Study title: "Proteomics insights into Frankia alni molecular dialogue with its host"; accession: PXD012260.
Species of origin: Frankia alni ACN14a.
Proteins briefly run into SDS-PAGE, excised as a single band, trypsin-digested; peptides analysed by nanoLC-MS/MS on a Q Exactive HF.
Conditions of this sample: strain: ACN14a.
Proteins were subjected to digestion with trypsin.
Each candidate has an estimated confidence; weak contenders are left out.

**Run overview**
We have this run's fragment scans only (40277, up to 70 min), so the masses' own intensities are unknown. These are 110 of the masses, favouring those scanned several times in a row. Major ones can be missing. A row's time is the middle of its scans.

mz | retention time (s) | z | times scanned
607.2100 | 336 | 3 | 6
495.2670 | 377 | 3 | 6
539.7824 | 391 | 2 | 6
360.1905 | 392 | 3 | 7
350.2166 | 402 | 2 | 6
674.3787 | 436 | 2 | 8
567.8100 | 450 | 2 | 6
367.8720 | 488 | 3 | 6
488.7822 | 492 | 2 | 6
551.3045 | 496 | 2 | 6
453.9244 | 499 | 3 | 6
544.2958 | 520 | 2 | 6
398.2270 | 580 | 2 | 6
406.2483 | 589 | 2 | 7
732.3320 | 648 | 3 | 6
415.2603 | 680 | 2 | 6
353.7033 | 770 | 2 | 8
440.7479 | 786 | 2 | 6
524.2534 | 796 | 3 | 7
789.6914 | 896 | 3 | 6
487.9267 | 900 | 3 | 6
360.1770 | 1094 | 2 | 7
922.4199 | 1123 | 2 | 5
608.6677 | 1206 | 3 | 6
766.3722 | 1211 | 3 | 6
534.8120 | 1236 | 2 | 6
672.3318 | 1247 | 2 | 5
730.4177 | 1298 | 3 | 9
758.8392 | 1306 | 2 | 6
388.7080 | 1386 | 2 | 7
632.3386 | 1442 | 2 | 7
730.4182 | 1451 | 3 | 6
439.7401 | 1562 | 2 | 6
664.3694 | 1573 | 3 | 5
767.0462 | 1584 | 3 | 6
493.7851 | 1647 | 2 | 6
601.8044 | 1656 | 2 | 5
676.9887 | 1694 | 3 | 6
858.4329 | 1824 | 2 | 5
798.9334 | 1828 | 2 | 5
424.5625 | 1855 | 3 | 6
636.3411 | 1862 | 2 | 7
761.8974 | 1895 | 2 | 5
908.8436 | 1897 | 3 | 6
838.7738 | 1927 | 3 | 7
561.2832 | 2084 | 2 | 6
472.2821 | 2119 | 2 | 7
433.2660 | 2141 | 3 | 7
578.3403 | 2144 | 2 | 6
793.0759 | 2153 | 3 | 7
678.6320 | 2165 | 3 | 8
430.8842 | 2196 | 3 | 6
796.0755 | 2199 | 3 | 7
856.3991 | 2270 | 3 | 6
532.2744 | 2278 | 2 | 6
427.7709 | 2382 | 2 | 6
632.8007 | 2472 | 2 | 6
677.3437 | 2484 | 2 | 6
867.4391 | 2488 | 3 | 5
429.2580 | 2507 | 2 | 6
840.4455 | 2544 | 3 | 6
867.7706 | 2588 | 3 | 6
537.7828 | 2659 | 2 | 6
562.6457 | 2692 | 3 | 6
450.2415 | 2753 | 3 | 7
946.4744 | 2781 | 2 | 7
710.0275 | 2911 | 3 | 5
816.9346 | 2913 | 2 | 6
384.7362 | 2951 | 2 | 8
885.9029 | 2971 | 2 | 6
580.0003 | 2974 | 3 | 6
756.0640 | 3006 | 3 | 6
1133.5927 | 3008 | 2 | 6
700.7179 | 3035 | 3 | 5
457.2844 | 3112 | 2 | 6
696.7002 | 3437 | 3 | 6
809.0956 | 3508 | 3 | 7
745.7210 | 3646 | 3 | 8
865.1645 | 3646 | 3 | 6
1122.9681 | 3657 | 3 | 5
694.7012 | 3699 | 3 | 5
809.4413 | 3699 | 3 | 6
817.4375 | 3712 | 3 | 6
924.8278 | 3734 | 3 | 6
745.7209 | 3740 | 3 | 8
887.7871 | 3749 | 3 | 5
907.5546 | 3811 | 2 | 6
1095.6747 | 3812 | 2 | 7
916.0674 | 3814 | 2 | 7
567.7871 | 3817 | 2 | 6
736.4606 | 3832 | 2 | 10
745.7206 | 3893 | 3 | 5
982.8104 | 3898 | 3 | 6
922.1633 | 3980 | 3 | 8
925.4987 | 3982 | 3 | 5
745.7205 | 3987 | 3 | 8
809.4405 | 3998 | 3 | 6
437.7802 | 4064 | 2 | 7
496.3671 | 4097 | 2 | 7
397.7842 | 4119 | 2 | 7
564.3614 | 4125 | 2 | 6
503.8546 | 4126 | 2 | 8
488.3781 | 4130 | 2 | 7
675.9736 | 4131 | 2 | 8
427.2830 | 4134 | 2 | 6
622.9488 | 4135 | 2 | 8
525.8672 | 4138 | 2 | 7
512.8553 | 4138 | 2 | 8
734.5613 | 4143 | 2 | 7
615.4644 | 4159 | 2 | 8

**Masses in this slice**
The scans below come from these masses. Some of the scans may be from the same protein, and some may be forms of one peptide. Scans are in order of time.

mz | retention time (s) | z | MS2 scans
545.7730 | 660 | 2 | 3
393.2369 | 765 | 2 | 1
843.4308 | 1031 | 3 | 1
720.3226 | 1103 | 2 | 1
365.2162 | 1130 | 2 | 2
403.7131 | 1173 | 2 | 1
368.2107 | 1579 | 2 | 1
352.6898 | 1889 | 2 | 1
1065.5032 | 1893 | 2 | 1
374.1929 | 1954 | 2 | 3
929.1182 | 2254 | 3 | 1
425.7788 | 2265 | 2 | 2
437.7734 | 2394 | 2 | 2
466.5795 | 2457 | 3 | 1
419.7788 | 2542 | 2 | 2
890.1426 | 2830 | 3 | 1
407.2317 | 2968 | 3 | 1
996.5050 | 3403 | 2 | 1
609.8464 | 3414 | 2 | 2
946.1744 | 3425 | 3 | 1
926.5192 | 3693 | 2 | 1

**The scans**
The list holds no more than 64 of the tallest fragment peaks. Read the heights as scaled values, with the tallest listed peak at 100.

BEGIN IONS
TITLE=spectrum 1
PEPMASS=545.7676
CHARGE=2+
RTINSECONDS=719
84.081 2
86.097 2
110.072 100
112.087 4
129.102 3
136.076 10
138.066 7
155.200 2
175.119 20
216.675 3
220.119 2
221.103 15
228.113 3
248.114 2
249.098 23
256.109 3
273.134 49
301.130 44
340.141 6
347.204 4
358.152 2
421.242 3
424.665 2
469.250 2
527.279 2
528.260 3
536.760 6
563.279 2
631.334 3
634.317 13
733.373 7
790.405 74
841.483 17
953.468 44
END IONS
Sequence: HYGVASETAR 99%
From: Regulatory protein KorSA, GntR-family transcriptional regulator (FRAAL0287, Q0RTY2)
Peaks accounted for: imm. H 110.072, imm. R-NH3 112.087, imm. Y 136.076, y1 175.119, a2 273.134, b2 301.130, b3-H2O 340.141, y3 347.204, b3 358.152, b5 528.260, precursor-H2O(2+) 536.760, y5 563.279, y6 634.317, y8 790.405, y9 953.468

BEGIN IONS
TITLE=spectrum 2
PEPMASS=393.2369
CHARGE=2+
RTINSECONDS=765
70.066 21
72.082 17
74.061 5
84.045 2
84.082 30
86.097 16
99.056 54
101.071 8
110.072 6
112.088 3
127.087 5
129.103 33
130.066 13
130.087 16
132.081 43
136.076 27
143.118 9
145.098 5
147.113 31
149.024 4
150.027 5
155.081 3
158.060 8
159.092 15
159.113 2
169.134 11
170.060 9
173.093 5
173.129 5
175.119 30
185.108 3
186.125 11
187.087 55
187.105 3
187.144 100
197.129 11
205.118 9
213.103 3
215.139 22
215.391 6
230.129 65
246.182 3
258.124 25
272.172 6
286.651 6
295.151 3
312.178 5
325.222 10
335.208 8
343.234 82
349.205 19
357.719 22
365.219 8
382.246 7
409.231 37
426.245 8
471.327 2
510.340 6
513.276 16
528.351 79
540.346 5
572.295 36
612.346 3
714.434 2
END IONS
Sequence: AWGKPVK 99%
From: SsuA/THI5-like domain-containing protein (FRAAL0148, Q0RUB6)
Peaks accounted for: imm. P 70.066, imm. V 72.082, imm. K-NH3 84.082, y1-H2O 129.103, y1-NH3 130.087, y1 147.113, imm. W 159.092, a2 230.129, y2 246.182, b2 258.124, y3-H2O 325.222, y3 343.234, y6-NH3(2+) 349.205, y6(2+) 357.719, int GKPV 382.246, y4 471.327, y5 528.351, y6 714.434

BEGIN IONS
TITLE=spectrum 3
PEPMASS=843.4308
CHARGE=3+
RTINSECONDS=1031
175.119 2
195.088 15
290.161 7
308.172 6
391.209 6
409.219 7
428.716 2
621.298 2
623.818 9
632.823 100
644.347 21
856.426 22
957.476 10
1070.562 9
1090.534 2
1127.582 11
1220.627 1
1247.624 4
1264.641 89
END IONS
Sequence: VRLM[Oxidation]QPDPTESEIALLERMQR 15%; AEVPSAVWTPEPPGPQDPGERRR 10%
Fragments explained for the first candidate: y1 175.119, b7(2+) 428.716, b5 644.347, b7 856.426

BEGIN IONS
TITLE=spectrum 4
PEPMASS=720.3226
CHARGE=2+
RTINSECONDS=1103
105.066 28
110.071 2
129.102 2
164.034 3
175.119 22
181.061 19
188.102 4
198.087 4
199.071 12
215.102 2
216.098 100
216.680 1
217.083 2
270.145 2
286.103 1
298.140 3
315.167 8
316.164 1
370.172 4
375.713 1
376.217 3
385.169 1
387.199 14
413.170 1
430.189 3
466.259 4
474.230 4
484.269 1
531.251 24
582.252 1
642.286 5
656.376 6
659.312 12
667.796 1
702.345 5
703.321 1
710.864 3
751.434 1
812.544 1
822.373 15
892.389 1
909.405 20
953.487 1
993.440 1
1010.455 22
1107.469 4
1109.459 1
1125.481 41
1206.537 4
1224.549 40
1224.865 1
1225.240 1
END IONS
Sequence: SQVDTSYQGSPDR 99%
From: SsuA/THI5-like domain-containing protein (FRAAL0148, Q0RUB6)
Peaks accounted for: y1 175.119, a2 188.102, b2-H2O 198.087, b2-NH3 199.071, int VD 215.102, b2 216.098, int DT 217.083, b3-NH3 298.140, b3 315.167, y3-NH3 370.172, y3 387.199, b4-NH3 413.170, b4 430.189, y4 474.230, y6-NH3 642.286, y6 659.312, y7 822.373, y8-NH3 892.389, y9 1010.455, y10-H2O 1107.469, y10 1125.481, y11-H2O 1206.537, y11 1224.549

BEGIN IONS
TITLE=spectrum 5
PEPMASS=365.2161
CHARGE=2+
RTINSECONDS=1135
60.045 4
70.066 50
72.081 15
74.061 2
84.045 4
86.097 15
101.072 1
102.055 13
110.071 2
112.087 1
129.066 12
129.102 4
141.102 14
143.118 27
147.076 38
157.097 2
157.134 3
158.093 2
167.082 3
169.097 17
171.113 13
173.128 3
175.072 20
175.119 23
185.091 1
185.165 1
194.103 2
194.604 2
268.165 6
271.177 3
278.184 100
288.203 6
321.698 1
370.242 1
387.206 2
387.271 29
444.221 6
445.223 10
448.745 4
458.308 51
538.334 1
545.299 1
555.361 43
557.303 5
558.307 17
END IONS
Sequence: SSPAVLR 99%
From: Secreted protein (FRAAL1879, Q0RPK2)
Peaks accounted for: a1 60.045, imm. P 70.066, imm. V 72.081, imm. L/I 86.097, imm. R-NH3 112.087, int PA-CO 141.102, int AV-CO 143.118, a2 147.076, int SP-CO 157.097, y1-NH3 158.093, int SP-H2O 167.082, int PA 169.097, int AV 171.113, b2 175.072, y1 175.119, int SP 185.091, int PAV 268.165, y2-NH3 271.177, y5(2+) 278.184, y2 288.203, y6(2+) 321.698, y3-NH3 370.242, y3 387.271, y4 458.308, y5-NH3 538.334, y5 555.361

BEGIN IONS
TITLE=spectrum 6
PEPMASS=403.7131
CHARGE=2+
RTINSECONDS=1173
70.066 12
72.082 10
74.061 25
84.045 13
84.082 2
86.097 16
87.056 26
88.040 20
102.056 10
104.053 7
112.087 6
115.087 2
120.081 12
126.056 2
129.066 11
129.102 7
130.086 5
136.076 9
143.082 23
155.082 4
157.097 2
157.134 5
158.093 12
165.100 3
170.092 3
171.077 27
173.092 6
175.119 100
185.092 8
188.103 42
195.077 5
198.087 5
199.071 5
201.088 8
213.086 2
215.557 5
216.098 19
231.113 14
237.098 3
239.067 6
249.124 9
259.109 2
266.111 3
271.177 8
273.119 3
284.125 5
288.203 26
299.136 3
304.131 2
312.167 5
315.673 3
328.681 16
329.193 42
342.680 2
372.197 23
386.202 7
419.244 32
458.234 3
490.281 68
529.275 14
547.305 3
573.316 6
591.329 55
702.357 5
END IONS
Sequence: NTTAMLR 99%
From: Secreted protein (FRAAL1879, Q0RPK2)
Peaks accounted for: imm. T 74.061, imm. L/I 86.097, a1 87.056, imm. M 104.053, imm. R-NH3 112.087, int TA-H2O 155.082, y1-NH3 158.093, int TA 173.092, y1 175.119, a2 188.103, b2-H2O 198.087, b2-NH3 199.071, b2 216.098, y2-NH3 271.177, y2 288.203, b3-H2O 299.136, int TAM 304.131, y3 419.244, y4 490.281, y5-H2O 573.316, y5 591.329

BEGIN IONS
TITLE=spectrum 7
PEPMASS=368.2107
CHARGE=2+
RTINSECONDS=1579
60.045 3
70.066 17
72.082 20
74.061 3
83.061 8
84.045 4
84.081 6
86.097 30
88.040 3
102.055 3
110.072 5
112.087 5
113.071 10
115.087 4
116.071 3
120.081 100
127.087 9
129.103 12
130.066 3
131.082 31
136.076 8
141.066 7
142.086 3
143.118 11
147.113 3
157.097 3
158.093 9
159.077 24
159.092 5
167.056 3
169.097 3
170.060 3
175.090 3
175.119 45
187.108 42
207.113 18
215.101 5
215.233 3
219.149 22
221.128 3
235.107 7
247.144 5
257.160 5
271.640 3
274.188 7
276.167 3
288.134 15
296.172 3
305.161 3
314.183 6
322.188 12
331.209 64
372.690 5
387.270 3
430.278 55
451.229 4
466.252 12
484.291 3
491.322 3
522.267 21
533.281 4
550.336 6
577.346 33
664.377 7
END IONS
Sequence: ASFVGVR 99%
From: Pentapeptide repeat-containing protein (FRAAL1624, Q0RQ97)
Peaks accounted for: imm. S 60.045, imm. V 72.082, imm. R-NH3 112.087, imm. F 120.081, int VG-CO 129.103, a2 131.082, b2-H2O 141.066, int VG 157.097, y1-NH3 158.093, b2 159.077, y1 175.119, int SF-CO 207.113, int FV-CO 219.149, int SF 235.107, int FV 247.144, y2-NH3 257.160, y2 274.188, b3-H2O 288.134, y3-NH3 314.183, y3 331.209, y4 430.278, y5 577.346, y6 664.377

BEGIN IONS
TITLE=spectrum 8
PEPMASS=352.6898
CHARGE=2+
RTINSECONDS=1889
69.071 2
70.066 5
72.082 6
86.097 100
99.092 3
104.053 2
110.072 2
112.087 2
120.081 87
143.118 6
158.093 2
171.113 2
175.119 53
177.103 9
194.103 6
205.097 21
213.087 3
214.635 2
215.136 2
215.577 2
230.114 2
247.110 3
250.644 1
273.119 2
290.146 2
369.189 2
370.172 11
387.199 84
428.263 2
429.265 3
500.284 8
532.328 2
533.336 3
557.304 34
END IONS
Sequence: none found

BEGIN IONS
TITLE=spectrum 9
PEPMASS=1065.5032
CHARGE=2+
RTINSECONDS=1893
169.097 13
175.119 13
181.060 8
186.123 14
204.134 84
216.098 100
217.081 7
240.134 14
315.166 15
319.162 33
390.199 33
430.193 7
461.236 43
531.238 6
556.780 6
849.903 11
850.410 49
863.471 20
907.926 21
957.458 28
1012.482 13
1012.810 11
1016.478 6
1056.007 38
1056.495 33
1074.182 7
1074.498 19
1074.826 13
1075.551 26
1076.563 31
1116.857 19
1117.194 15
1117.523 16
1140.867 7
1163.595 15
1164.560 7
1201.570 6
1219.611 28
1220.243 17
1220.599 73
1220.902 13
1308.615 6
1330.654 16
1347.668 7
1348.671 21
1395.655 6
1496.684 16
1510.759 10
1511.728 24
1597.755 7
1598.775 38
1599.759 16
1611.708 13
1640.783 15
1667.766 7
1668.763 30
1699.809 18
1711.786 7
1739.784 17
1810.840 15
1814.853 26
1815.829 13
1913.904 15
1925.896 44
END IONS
Sequence: SQVDTSYQ[Deamidated]GSPDRFVAADGK selected as M+1 45%; SQVDTSYQGSPDRFVAADGK selected as M+2 40%
From: SsuA/THI5-like domain-containing protein (FRAAL0148, Q0RUB6)
Fragments explained for the first candidate: y2-H2O 186.123, y2 204.134, b2 216.098, int DT 217.081, b3 315.166, y3 319.162, y4 390.199, b4 430.193, y5 461.236, b5 531.238, y16(2+) 850.410, y8 863.471, y17(2+) 907.926, y18(2+) 957.458, y19-H2O(2+) 1012.482, precursor-H2O(2+) 1056.007, precursor-NH3(2+) 1056.495, y10 1075.551, y10+i 1076.563, y12 1219.611, y13-H2O 1330.654, y13 1348.671, y14 1511.728, y15 1598.775, b15 1668.763, y16 1699.809, b16 1739.784, b17 1810.840, y17 1814.853, y18 1913.904

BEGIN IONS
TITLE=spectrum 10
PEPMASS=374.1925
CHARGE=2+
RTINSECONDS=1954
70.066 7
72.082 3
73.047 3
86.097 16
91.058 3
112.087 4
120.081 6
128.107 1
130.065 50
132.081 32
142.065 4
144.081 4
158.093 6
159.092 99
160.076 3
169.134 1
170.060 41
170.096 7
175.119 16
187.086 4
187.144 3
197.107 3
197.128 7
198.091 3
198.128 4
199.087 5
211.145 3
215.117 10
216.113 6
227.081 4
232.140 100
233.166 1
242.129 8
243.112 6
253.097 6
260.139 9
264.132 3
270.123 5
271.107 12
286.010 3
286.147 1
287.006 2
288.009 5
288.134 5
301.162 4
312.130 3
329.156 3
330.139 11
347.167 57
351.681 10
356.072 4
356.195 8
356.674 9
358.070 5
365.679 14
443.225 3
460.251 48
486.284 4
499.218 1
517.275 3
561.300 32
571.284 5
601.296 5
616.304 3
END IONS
Sequence: unknown

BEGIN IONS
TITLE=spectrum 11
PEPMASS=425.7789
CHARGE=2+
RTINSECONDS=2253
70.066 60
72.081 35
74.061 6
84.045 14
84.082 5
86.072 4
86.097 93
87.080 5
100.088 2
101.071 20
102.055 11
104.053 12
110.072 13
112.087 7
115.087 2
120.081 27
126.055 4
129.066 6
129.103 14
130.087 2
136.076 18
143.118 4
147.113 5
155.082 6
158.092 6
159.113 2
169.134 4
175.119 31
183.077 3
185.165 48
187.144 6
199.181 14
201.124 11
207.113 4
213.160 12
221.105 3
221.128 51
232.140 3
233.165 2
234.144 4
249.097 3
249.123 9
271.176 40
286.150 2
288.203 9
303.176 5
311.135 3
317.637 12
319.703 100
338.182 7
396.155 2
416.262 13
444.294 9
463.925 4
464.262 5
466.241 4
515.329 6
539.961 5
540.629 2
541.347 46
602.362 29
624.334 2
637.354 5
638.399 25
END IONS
Sequence: LVPPGVLR 70%
From: DNA-directed DNA polymerase (FRAAL0612, Q0RT17), if the peptide is right
Peaks accounted for: imm. P 70.066, imm. V 72.081, imm. L/I 86.097, imm. R-NH3 112.087, int PG 155.082, y1-NH3 158.092, y1 175.119, a2 185.165, b2 213.160, y5(2+) 271.176, y2 288.203, y6(2+) 319.703, y4 444.294, y5 541.347, y6 638.399

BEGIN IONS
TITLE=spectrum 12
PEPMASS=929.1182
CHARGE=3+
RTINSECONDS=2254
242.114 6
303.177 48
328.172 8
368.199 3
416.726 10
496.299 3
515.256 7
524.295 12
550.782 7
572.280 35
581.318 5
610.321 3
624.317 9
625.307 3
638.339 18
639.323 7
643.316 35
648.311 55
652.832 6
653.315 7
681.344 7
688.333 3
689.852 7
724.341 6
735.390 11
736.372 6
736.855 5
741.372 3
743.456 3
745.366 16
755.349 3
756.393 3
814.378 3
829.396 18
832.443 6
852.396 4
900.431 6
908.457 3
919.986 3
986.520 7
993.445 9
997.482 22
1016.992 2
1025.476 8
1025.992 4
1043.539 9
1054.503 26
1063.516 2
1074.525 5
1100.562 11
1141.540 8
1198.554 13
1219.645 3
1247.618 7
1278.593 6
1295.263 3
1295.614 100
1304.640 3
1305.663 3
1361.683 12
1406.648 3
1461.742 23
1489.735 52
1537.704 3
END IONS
Sequence: GGGRPVGGPPPGGGFGGQPGSGPAWAGPDQR selected as M+1 99%
From: DNA-directed DNA polymerase (FRAAL0612, Q0RT17)
Peaks accounted for: int PGS 242.114, y2 303.177, b4 328.172, b9(2+) 368.199, b10(2+) 416.726, a6 496.299, y4 515.256, b6 524.295, b14(2+) 550.782, y5 572.280, b7 581.318, b15(2+) 624.317, y6-H2O 625.307, b8 638.339, y6 643.316, y13(2+) 648.311, b16(2+) 652.832, b17(2+) 681.344, b9 735.390, b18-H2O(2+) 736.372, b18-NH3(2+) 736.855, b18(2+) 745.366, y7 829.396, b10 832.443, y8 900.431, b12 986.520, y9 997.482, y22(2+) 1025.476, b13 1043.539, y10 1054.503, b14 1100.562, y11 1141.540, y12 1198.554, b15 1247.618, y13-NH3 1278.593, y13 1295.614, b16 1304.640, b17 1361.683, y14-NH3 1406.648, a18 1461.742, b18 1489.735, y16 1537.704

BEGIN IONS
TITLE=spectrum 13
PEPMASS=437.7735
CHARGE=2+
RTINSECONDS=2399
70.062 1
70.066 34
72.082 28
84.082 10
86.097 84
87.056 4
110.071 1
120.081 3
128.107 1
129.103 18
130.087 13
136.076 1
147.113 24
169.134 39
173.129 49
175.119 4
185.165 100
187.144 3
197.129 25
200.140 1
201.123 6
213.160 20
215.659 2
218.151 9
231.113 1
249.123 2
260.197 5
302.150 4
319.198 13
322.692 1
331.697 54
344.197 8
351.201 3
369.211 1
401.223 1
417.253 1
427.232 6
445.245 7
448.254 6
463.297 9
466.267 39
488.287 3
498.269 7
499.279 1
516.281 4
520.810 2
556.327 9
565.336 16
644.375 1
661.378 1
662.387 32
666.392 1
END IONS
Sequence: LVPVFTAK 99%
From: SsuA/THI5-like domain-containing protein (FRAAL0148, Q0RUB6)
Peaks accounted for: imm. P 70.066, imm. V 72.082, imm. K-NH3 84.082, imm. L/I 86.097, imm. F 120.081, y1-H2O 129.103, y1-NH3 130.087, y1 147.113, int VP-CO 169.134, a2 185.165, int VP 197.129, y2-H2O 200.140, y2-NH3 201.123, b2 213.160, y2 218.151, int FT-H2O 231.113, int FT 249.123, y3 319.198, y6-H2O(2+) 322.692, y6(2+) 331.697, int PVF 344.197, int PVFT 445.245, y4-H2O 448.254, y4 466.267, int PVFTA 516.281, y5 565.336, y6-H2O 644.375, y6 662.387

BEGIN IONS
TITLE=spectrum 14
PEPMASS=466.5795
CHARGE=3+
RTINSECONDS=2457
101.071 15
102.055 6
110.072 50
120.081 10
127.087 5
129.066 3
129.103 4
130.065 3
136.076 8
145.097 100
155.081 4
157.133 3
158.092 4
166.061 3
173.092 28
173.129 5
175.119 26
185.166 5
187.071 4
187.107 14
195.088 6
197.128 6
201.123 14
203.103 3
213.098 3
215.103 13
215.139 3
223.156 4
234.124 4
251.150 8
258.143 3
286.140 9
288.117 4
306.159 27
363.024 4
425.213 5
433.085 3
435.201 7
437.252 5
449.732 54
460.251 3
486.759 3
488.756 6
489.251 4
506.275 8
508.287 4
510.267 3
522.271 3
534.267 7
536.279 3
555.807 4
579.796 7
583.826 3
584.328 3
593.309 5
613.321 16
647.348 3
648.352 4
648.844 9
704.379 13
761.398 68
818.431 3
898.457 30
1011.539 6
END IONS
Sequence: TADVLHGGLVEMR 99%
From: DNA-directed DNA polymerase (FRAAL0612, Q0RT17)
Peaks accounted for: imm. E 102.055, imm. H 110.072, a2 145.097, b2-H2O 155.081, y1-NH3 158.092, b2 173.092, y1 175.119, int AD 187.071, int DV-CO 187.107, int HG 195.088, int DV 215.103, int LH-CO 223.156, int LH 251.150, int ADV 286.140, b3 288.117, y2 306.159, y3 435.201, y8(2+) 449.732, y9(2+) 506.275, y4 534.267, y10(2+) 555.807, y11(2+) 613.321, y5 647.348, y12(2+) 648.844, y6 704.379, y7 761.398, y8 898.457, y9 1011.539

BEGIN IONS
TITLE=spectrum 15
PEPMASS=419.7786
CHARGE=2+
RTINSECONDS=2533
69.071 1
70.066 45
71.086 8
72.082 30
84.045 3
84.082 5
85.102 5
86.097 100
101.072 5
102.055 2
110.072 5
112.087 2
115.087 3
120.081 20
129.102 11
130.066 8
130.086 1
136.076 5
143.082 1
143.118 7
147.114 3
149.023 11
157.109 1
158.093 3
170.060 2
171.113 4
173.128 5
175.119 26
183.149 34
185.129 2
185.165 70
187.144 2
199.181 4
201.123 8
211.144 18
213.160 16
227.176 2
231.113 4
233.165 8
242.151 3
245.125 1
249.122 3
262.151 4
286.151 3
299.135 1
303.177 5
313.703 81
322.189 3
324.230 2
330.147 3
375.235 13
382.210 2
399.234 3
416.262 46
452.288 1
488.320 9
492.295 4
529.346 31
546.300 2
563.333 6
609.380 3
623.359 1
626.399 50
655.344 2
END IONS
Sequence: LVPLLQR 90%
From: SsuA/THI5-like domain-containing protein (FRAAL0148, Q0RUB6)
Peaks accounted for: imm. P 70.066, imm. V 72.082, imm. Q-NH3 84.045, imm. L/I 86.097, imm. Q 101.072, imm. R-NH3 112.087, y1-H2O 157.109, y1-NH3 158.093, y1 175.119, int PL-CO 183.149, a2 185.165, int LL-CO 199.181, int PL 211.144, b2 213.160, int LL 227.176, int LQ 242.151, y2-NH3 286.151, y2 303.177, y5(2+) 313.703, int PLL 324.230, y3-NH3 399.234, y3 416.262, int PLLQ 452.288, y4 529.346, y5 626.399

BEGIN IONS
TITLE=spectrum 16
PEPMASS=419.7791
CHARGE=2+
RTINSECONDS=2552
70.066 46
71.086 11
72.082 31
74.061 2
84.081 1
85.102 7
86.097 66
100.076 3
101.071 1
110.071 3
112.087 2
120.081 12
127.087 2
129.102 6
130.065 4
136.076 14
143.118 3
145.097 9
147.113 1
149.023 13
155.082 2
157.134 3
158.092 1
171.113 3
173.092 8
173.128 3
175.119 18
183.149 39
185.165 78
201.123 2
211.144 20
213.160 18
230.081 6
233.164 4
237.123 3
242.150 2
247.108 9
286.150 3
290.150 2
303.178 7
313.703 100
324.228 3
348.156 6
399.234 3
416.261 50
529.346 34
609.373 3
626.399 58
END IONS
Same precursor as scan 15 and at about the same time. Shared peaks include that scan's b2, y1, y2, y3, y4, y5 and y5(2+).
Sequence: LVPLLQR 90%
From: SsuA/THI5-like domain-containing protein (FRAAL0148, Q0RUB6)
Peaks accounted for: imm. P 70.066, imm. V 72.082, imm. L/I 86.097, imm. Q 101.071, imm. R-NH3 112.087, y1-NH3 158.092, y1 175.119, int PL-CO 183.149, a2 185.165, int PL 211.144, b2 213.160, int LQ 242.150, y2-NH3 286.150, y2 303.178, y5(2+) 313.703, int PLL 324.228, y3-NH3 399.234, y3 416.261, y4 529.346, y5-NH3 609.373, y5 626.399

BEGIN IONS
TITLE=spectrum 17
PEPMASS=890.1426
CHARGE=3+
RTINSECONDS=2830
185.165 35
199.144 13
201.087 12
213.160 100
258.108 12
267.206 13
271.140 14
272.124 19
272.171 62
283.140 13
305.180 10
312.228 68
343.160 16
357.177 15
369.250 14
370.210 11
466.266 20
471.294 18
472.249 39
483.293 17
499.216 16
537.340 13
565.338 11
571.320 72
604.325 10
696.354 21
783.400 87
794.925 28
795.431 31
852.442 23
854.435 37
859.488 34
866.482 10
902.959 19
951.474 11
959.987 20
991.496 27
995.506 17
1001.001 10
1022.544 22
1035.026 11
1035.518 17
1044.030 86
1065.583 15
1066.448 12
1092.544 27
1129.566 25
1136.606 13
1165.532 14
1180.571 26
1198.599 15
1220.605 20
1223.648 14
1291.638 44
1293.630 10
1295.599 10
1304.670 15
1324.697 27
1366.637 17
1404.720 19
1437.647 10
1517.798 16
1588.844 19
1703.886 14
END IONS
Sequence: VLVVGNPANTNALIAQTHAPDVPAER selected as M+1 90%
From: Malate dehydrogenase (mdh, Q0RE66)
Peaks accounted for: a2 185.165, int VV 199.144, int AE 201.087, b2 213.160, int VGN 271.140, int NPA 283.140, b3 312.228, int LVVG 369.250, int VVGN 370.210, y4 472.249, b6-NH3 565.338, y5 571.320, y7 783.400, y15(2+) 794.925, y15(2+)+i 795.431, y8 854.435, y9 991.496, y20-NH3(2+) 1035.026, y20-NH3(2+)+i 1035.518, y10 1092.544, y11 1220.605, y12 1291.638, y13 1404.720, y14 1517.798, y15 1588.844

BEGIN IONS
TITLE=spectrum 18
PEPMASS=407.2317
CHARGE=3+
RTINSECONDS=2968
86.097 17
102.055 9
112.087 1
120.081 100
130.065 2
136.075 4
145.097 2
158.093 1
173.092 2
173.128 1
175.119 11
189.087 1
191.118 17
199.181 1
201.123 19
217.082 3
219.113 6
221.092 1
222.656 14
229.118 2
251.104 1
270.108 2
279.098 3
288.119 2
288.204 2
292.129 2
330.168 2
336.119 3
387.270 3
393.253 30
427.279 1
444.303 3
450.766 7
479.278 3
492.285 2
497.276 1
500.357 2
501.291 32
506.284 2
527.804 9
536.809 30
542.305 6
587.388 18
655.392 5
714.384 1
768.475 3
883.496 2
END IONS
Sequence: FATDLLDRLR 99%
From: DNA-directed DNA polymerase (FRAAL0612, Q0RT17)
Peaks accounted for: imm. L/I 86.097, imm. R-NH3 112.087, imm. F 120.081, int AT-CO 145.097, y1-NH3 158.093, int AT 173.092, y1 175.119, int TD-CO 189.087, a2 191.118, int DL-CO 201.123, int TD 217.082, b2 219.113, y3(2+) 222.656, int DL 229.118, int ATD-H2O 270.108, int ATD 288.119, y2 288.204, int TDL 330.168, y6(2+) 393.253, y3-NH3 427.279, y3 444.303, y7(2+) 450.766, y8-H2O(2+) 492.285, y8(2+) 501.291, y9-H2O(2+) 527.804, y9(2+) 536.809, y4-NH3 542.305, y5-NH3 655.392, y6-NH3 768.475, y7-NH3 883.496

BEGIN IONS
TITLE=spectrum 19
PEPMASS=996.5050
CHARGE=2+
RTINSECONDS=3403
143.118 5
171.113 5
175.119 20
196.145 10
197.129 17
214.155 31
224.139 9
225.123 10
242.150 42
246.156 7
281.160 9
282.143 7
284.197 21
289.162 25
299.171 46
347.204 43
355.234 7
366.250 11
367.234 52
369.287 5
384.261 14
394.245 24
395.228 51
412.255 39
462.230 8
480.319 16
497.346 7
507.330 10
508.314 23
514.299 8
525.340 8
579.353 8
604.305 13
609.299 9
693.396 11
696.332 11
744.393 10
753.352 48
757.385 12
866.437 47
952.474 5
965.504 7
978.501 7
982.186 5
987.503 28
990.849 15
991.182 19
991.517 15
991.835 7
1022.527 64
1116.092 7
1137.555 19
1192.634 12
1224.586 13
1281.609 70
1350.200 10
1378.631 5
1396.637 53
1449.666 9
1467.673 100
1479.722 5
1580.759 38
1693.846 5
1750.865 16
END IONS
Sequence: QLGLIADGSDGVLGSFDTAR 99%
From: SsuA/THI5-like domain-containing protein (FRAAL0148, Q0RUB6)
Peaks accounted for: int LG-CO 143.118, int LG 171.113, y1 175.119, a2 214.155, b2-H2O 224.139, b2-NH3 225.123, b2 242.150, y2 246.156, b3-H2O 281.160, b3-NH3 282.143, int LGL 284.197, b3 299.171, y3 347.204, int GLIA 355.234, a4 384.261, b4-H2O 394.245, b4-NH3 395.228, b4 412.255, y4 462.230, a5 497.346, b5-H2O 507.330, b5-NH3 508.314, b5 525.340, b6-NH3 579.353, y5 609.299, b7-H2O 693.396, y6 696.332, y7 753.352, y8 866.437, b10-H2O 952.474, y9 965.504, precursor-H2O(2+) 987.503, y10 1022.527, y11 1137.555, y12 1224.586, y13 1281.609, y14-H2O 1378.631, y14 1396.637, y15-H2O 1449.666, y15 1467.673, y16 1580.759, y17 1693.846, y18 1750.865

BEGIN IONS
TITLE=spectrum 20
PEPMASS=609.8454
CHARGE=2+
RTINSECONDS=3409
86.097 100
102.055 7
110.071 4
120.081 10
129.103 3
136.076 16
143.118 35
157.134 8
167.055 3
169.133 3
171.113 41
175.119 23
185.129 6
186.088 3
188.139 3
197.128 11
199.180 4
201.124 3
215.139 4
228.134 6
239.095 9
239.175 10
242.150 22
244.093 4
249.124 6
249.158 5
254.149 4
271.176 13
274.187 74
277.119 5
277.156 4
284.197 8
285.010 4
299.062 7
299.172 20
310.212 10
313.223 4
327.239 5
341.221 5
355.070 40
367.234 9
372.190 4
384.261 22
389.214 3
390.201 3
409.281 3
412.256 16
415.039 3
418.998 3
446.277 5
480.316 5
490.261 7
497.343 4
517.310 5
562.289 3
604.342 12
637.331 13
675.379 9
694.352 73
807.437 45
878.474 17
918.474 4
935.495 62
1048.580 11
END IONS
Sequence: GLLGALGFTDVR 99%
From: Secreted protein (FRAAL1879, Q0RPK2)
Peaks accounted for: imm. L/I 86.097, imm. F 120.081, a2 143.118, int AL-CO 157.134, b2 171.113, y1 175.119, int AL 185.129, int LGA 242.150, int FT 249.124, y2 274.187, b3 284.197, int GALG 299.172, a4 313.223, b4 341.221, y3-NH3 372.190, a5 384.261, y3 389.214, b5 412.256, y4 490.261, y5 637.331, y6 694.352, y7 807.437, y8 878.474, y9-NH3 918.474, y9 935.495, y10 1048.580
Looks chimeric with: EFLIYLENEASASAIR, charge 3, m/z 609.32; its peaks: b2 277.119, b3 390.201, y5 517.310, y6 604.342, y7 675.379

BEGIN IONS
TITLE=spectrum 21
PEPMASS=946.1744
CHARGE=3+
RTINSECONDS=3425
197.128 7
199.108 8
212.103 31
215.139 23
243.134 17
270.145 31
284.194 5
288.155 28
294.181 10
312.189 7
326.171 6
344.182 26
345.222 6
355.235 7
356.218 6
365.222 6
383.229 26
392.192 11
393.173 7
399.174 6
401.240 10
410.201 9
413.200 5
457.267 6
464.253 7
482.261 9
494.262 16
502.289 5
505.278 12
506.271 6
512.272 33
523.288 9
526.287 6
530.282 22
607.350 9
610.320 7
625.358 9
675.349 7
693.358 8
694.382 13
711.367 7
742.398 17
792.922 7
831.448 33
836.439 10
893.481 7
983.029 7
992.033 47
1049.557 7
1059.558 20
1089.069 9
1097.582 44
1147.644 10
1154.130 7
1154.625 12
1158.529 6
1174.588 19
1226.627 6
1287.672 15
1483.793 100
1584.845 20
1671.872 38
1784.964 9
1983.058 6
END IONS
Sequence: SVTIELPNPTLSTPVLDLDHSYVVAR 99%
From: Secreted protein (FRAAL1879, Q0RPK2)
Peaks accounted for: int PV 197.128, int PT 199.108, int PN 212.103, int TI 215.139, int IE 243.134, b3-H2O 270.145, b3 288.155, int TIE-H2O 326.171, int TIE 344.182, y3 345.222, int IEL 356.218, b4-H2O 383.229, b4 401.240, int PNPT 410.201, int TIEL 457.267, a5 502.289, b5-H2O 512.272, int PNPTL 523.288, b5 530.282, y5 607.350, int PNPTLS 610.320, b6-H2O 625.358, y6 694.382, y13(2+) 742.398, y14(2+) 792.922, y7 831.448, y15(2+) 836.439, y18-H2O(2+) 983.029, y18(2+) 992.033, y9 1059.558, y20-NH3(2+) 1089.069, y20(2+) 1097.582, b11-H2O 1147.644, y21(2+) 1154.130, y21(2+)+i 1154.625, y10 1174.588, y11 1287.672, y13 1483.793, y14 1584.845, y15 1671.872, y16 1784.964, y18 1983.058

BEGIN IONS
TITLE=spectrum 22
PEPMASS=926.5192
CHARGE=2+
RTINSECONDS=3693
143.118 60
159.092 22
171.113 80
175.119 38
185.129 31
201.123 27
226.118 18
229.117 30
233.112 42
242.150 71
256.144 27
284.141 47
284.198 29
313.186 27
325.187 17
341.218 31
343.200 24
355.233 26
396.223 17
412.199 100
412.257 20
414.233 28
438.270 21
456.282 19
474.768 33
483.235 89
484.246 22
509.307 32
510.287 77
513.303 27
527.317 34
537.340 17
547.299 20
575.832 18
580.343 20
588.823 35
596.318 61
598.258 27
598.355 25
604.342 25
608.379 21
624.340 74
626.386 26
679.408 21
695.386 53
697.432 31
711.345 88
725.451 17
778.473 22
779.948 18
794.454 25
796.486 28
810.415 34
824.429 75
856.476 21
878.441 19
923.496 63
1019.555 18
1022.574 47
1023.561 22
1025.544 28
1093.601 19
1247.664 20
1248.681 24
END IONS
Sequence: IDPWQAIVVATALGLAVD 75%
From: Pentapeptide repeat-containing protein (FRAAL1624, Q0RQ97), if the peptide is right
Peaks accounted for: imm. W 159.092, a2 201.123, b2 229.117, y2 233.112, int ALG 242.150, int AIV 284.198, int QAI 313.186, int GLAV 341.218, int VATA 343.200, int ALGL 355.233, int PWQ 412.199, int QAIV 412.257, int PWQA 483.235, int PWQAI 596.318, int PWQAIV 695.386, b6 711.345, b7 824.429, b8 923.496, b9 1022.574, b10 1093.601, b12-H2O 1247.664

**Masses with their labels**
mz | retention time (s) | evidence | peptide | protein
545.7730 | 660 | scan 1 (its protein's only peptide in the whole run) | HYGVASETAR | Regulatory protein KorSA, GntR-family transcriptional regulator (Q0RTY2) (rests on one peptide)
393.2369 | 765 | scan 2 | AWGKPVK | SsuA/THI5-like domain-containing protein (Q0RUB6)
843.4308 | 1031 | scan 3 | VRLM[Oxidation]QPDPTESEIALLERMQR (only a guess) | -
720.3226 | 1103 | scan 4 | SQVDTSYQGSPDR | SsuA/THI5-like domain-containing protein (Q0RUB6)
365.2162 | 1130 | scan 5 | SSPAVLR | Secreted protein (Q0RPK2)
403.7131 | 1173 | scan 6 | NTTAMLR | Secreted protein (Q0RPK2)
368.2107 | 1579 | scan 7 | ASFVGVR | Pentapeptide repeat-containing protein (Q0RQ97)
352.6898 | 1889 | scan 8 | unknown | -
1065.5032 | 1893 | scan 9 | SQVDTSYQ[Deamidated]GSPDRFVAADGK selected as M+1 (uncertain) | SsuA/THI5-like domain-containing protein (Q0RUB6)
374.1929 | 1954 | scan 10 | unknown | -
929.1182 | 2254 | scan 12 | GGGRPVGGPPPGGGFGGQPGSGPAWAGPDQR selected as M+1 | DNA-directed DNA polymerase (Q0RT17)
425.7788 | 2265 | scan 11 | LVPPGVLR (uncertain) | DNA-directed DNA polymerase (Q0RT17), if the peptide is right
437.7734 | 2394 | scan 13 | LVPVFTAK | SsuA/THI5-like domain-containing protein (Q0RUB6)
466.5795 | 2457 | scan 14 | TADVLHGGLVEMR | DNA-directed DNA polymerase (Q0RT17)
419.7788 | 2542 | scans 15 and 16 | LVPLLQR | SsuA/THI5-like domain-containing protein (Q0RUB6)
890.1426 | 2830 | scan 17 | VLVVGNPANTNALIAQTHAPDVPAER selected as M+1 | mdh
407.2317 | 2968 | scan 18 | FATDLLDRLR | DNA-directed DNA polymerase (Q0RT17)
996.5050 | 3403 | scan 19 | QLGLIADGSDGVLGSFDTAR | SsuA/THI5-like domain-containing protein (Q0RUB6)
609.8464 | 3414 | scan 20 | GLLGALGFTDVR | Secreted protein (Q0RPK2)
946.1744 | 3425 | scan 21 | SVTIELPNPTLSTPVLDLDHSYVVAR | Secreted protein (Q0RPK2)
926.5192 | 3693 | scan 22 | IDPWQAIVVATALGLAVD (uncertain) | Pentapeptide repeat-containing protein (Q0RQ97), if the peptide is right

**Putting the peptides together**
- Scans 2, 4, 9, 13, 15, 16 and 19: 6 peptides of SsuA/THI5-like domain-containing protein (FRAAL0148, Q0RUB6). These scans cover residues 170-189, 209-215, 247-253, 297-316 and 324-331 of its 357 residues.
- Scans 5, 6, 20 and 21: 4 peptides of Secreted protein (FRAAL1879, Q0RPK2). These scans cover residues 64-70, 137-162 and 208-226 of its 234 residues.
- Scans 12, 14 and 18: 3 peptides of DNA-directed DNA polymerase (FRAAL0612, Q0RT17). These scans cover residues 281-290, 333-345 and 655-685 of its 1016 residues. Scan 11 may belong here too.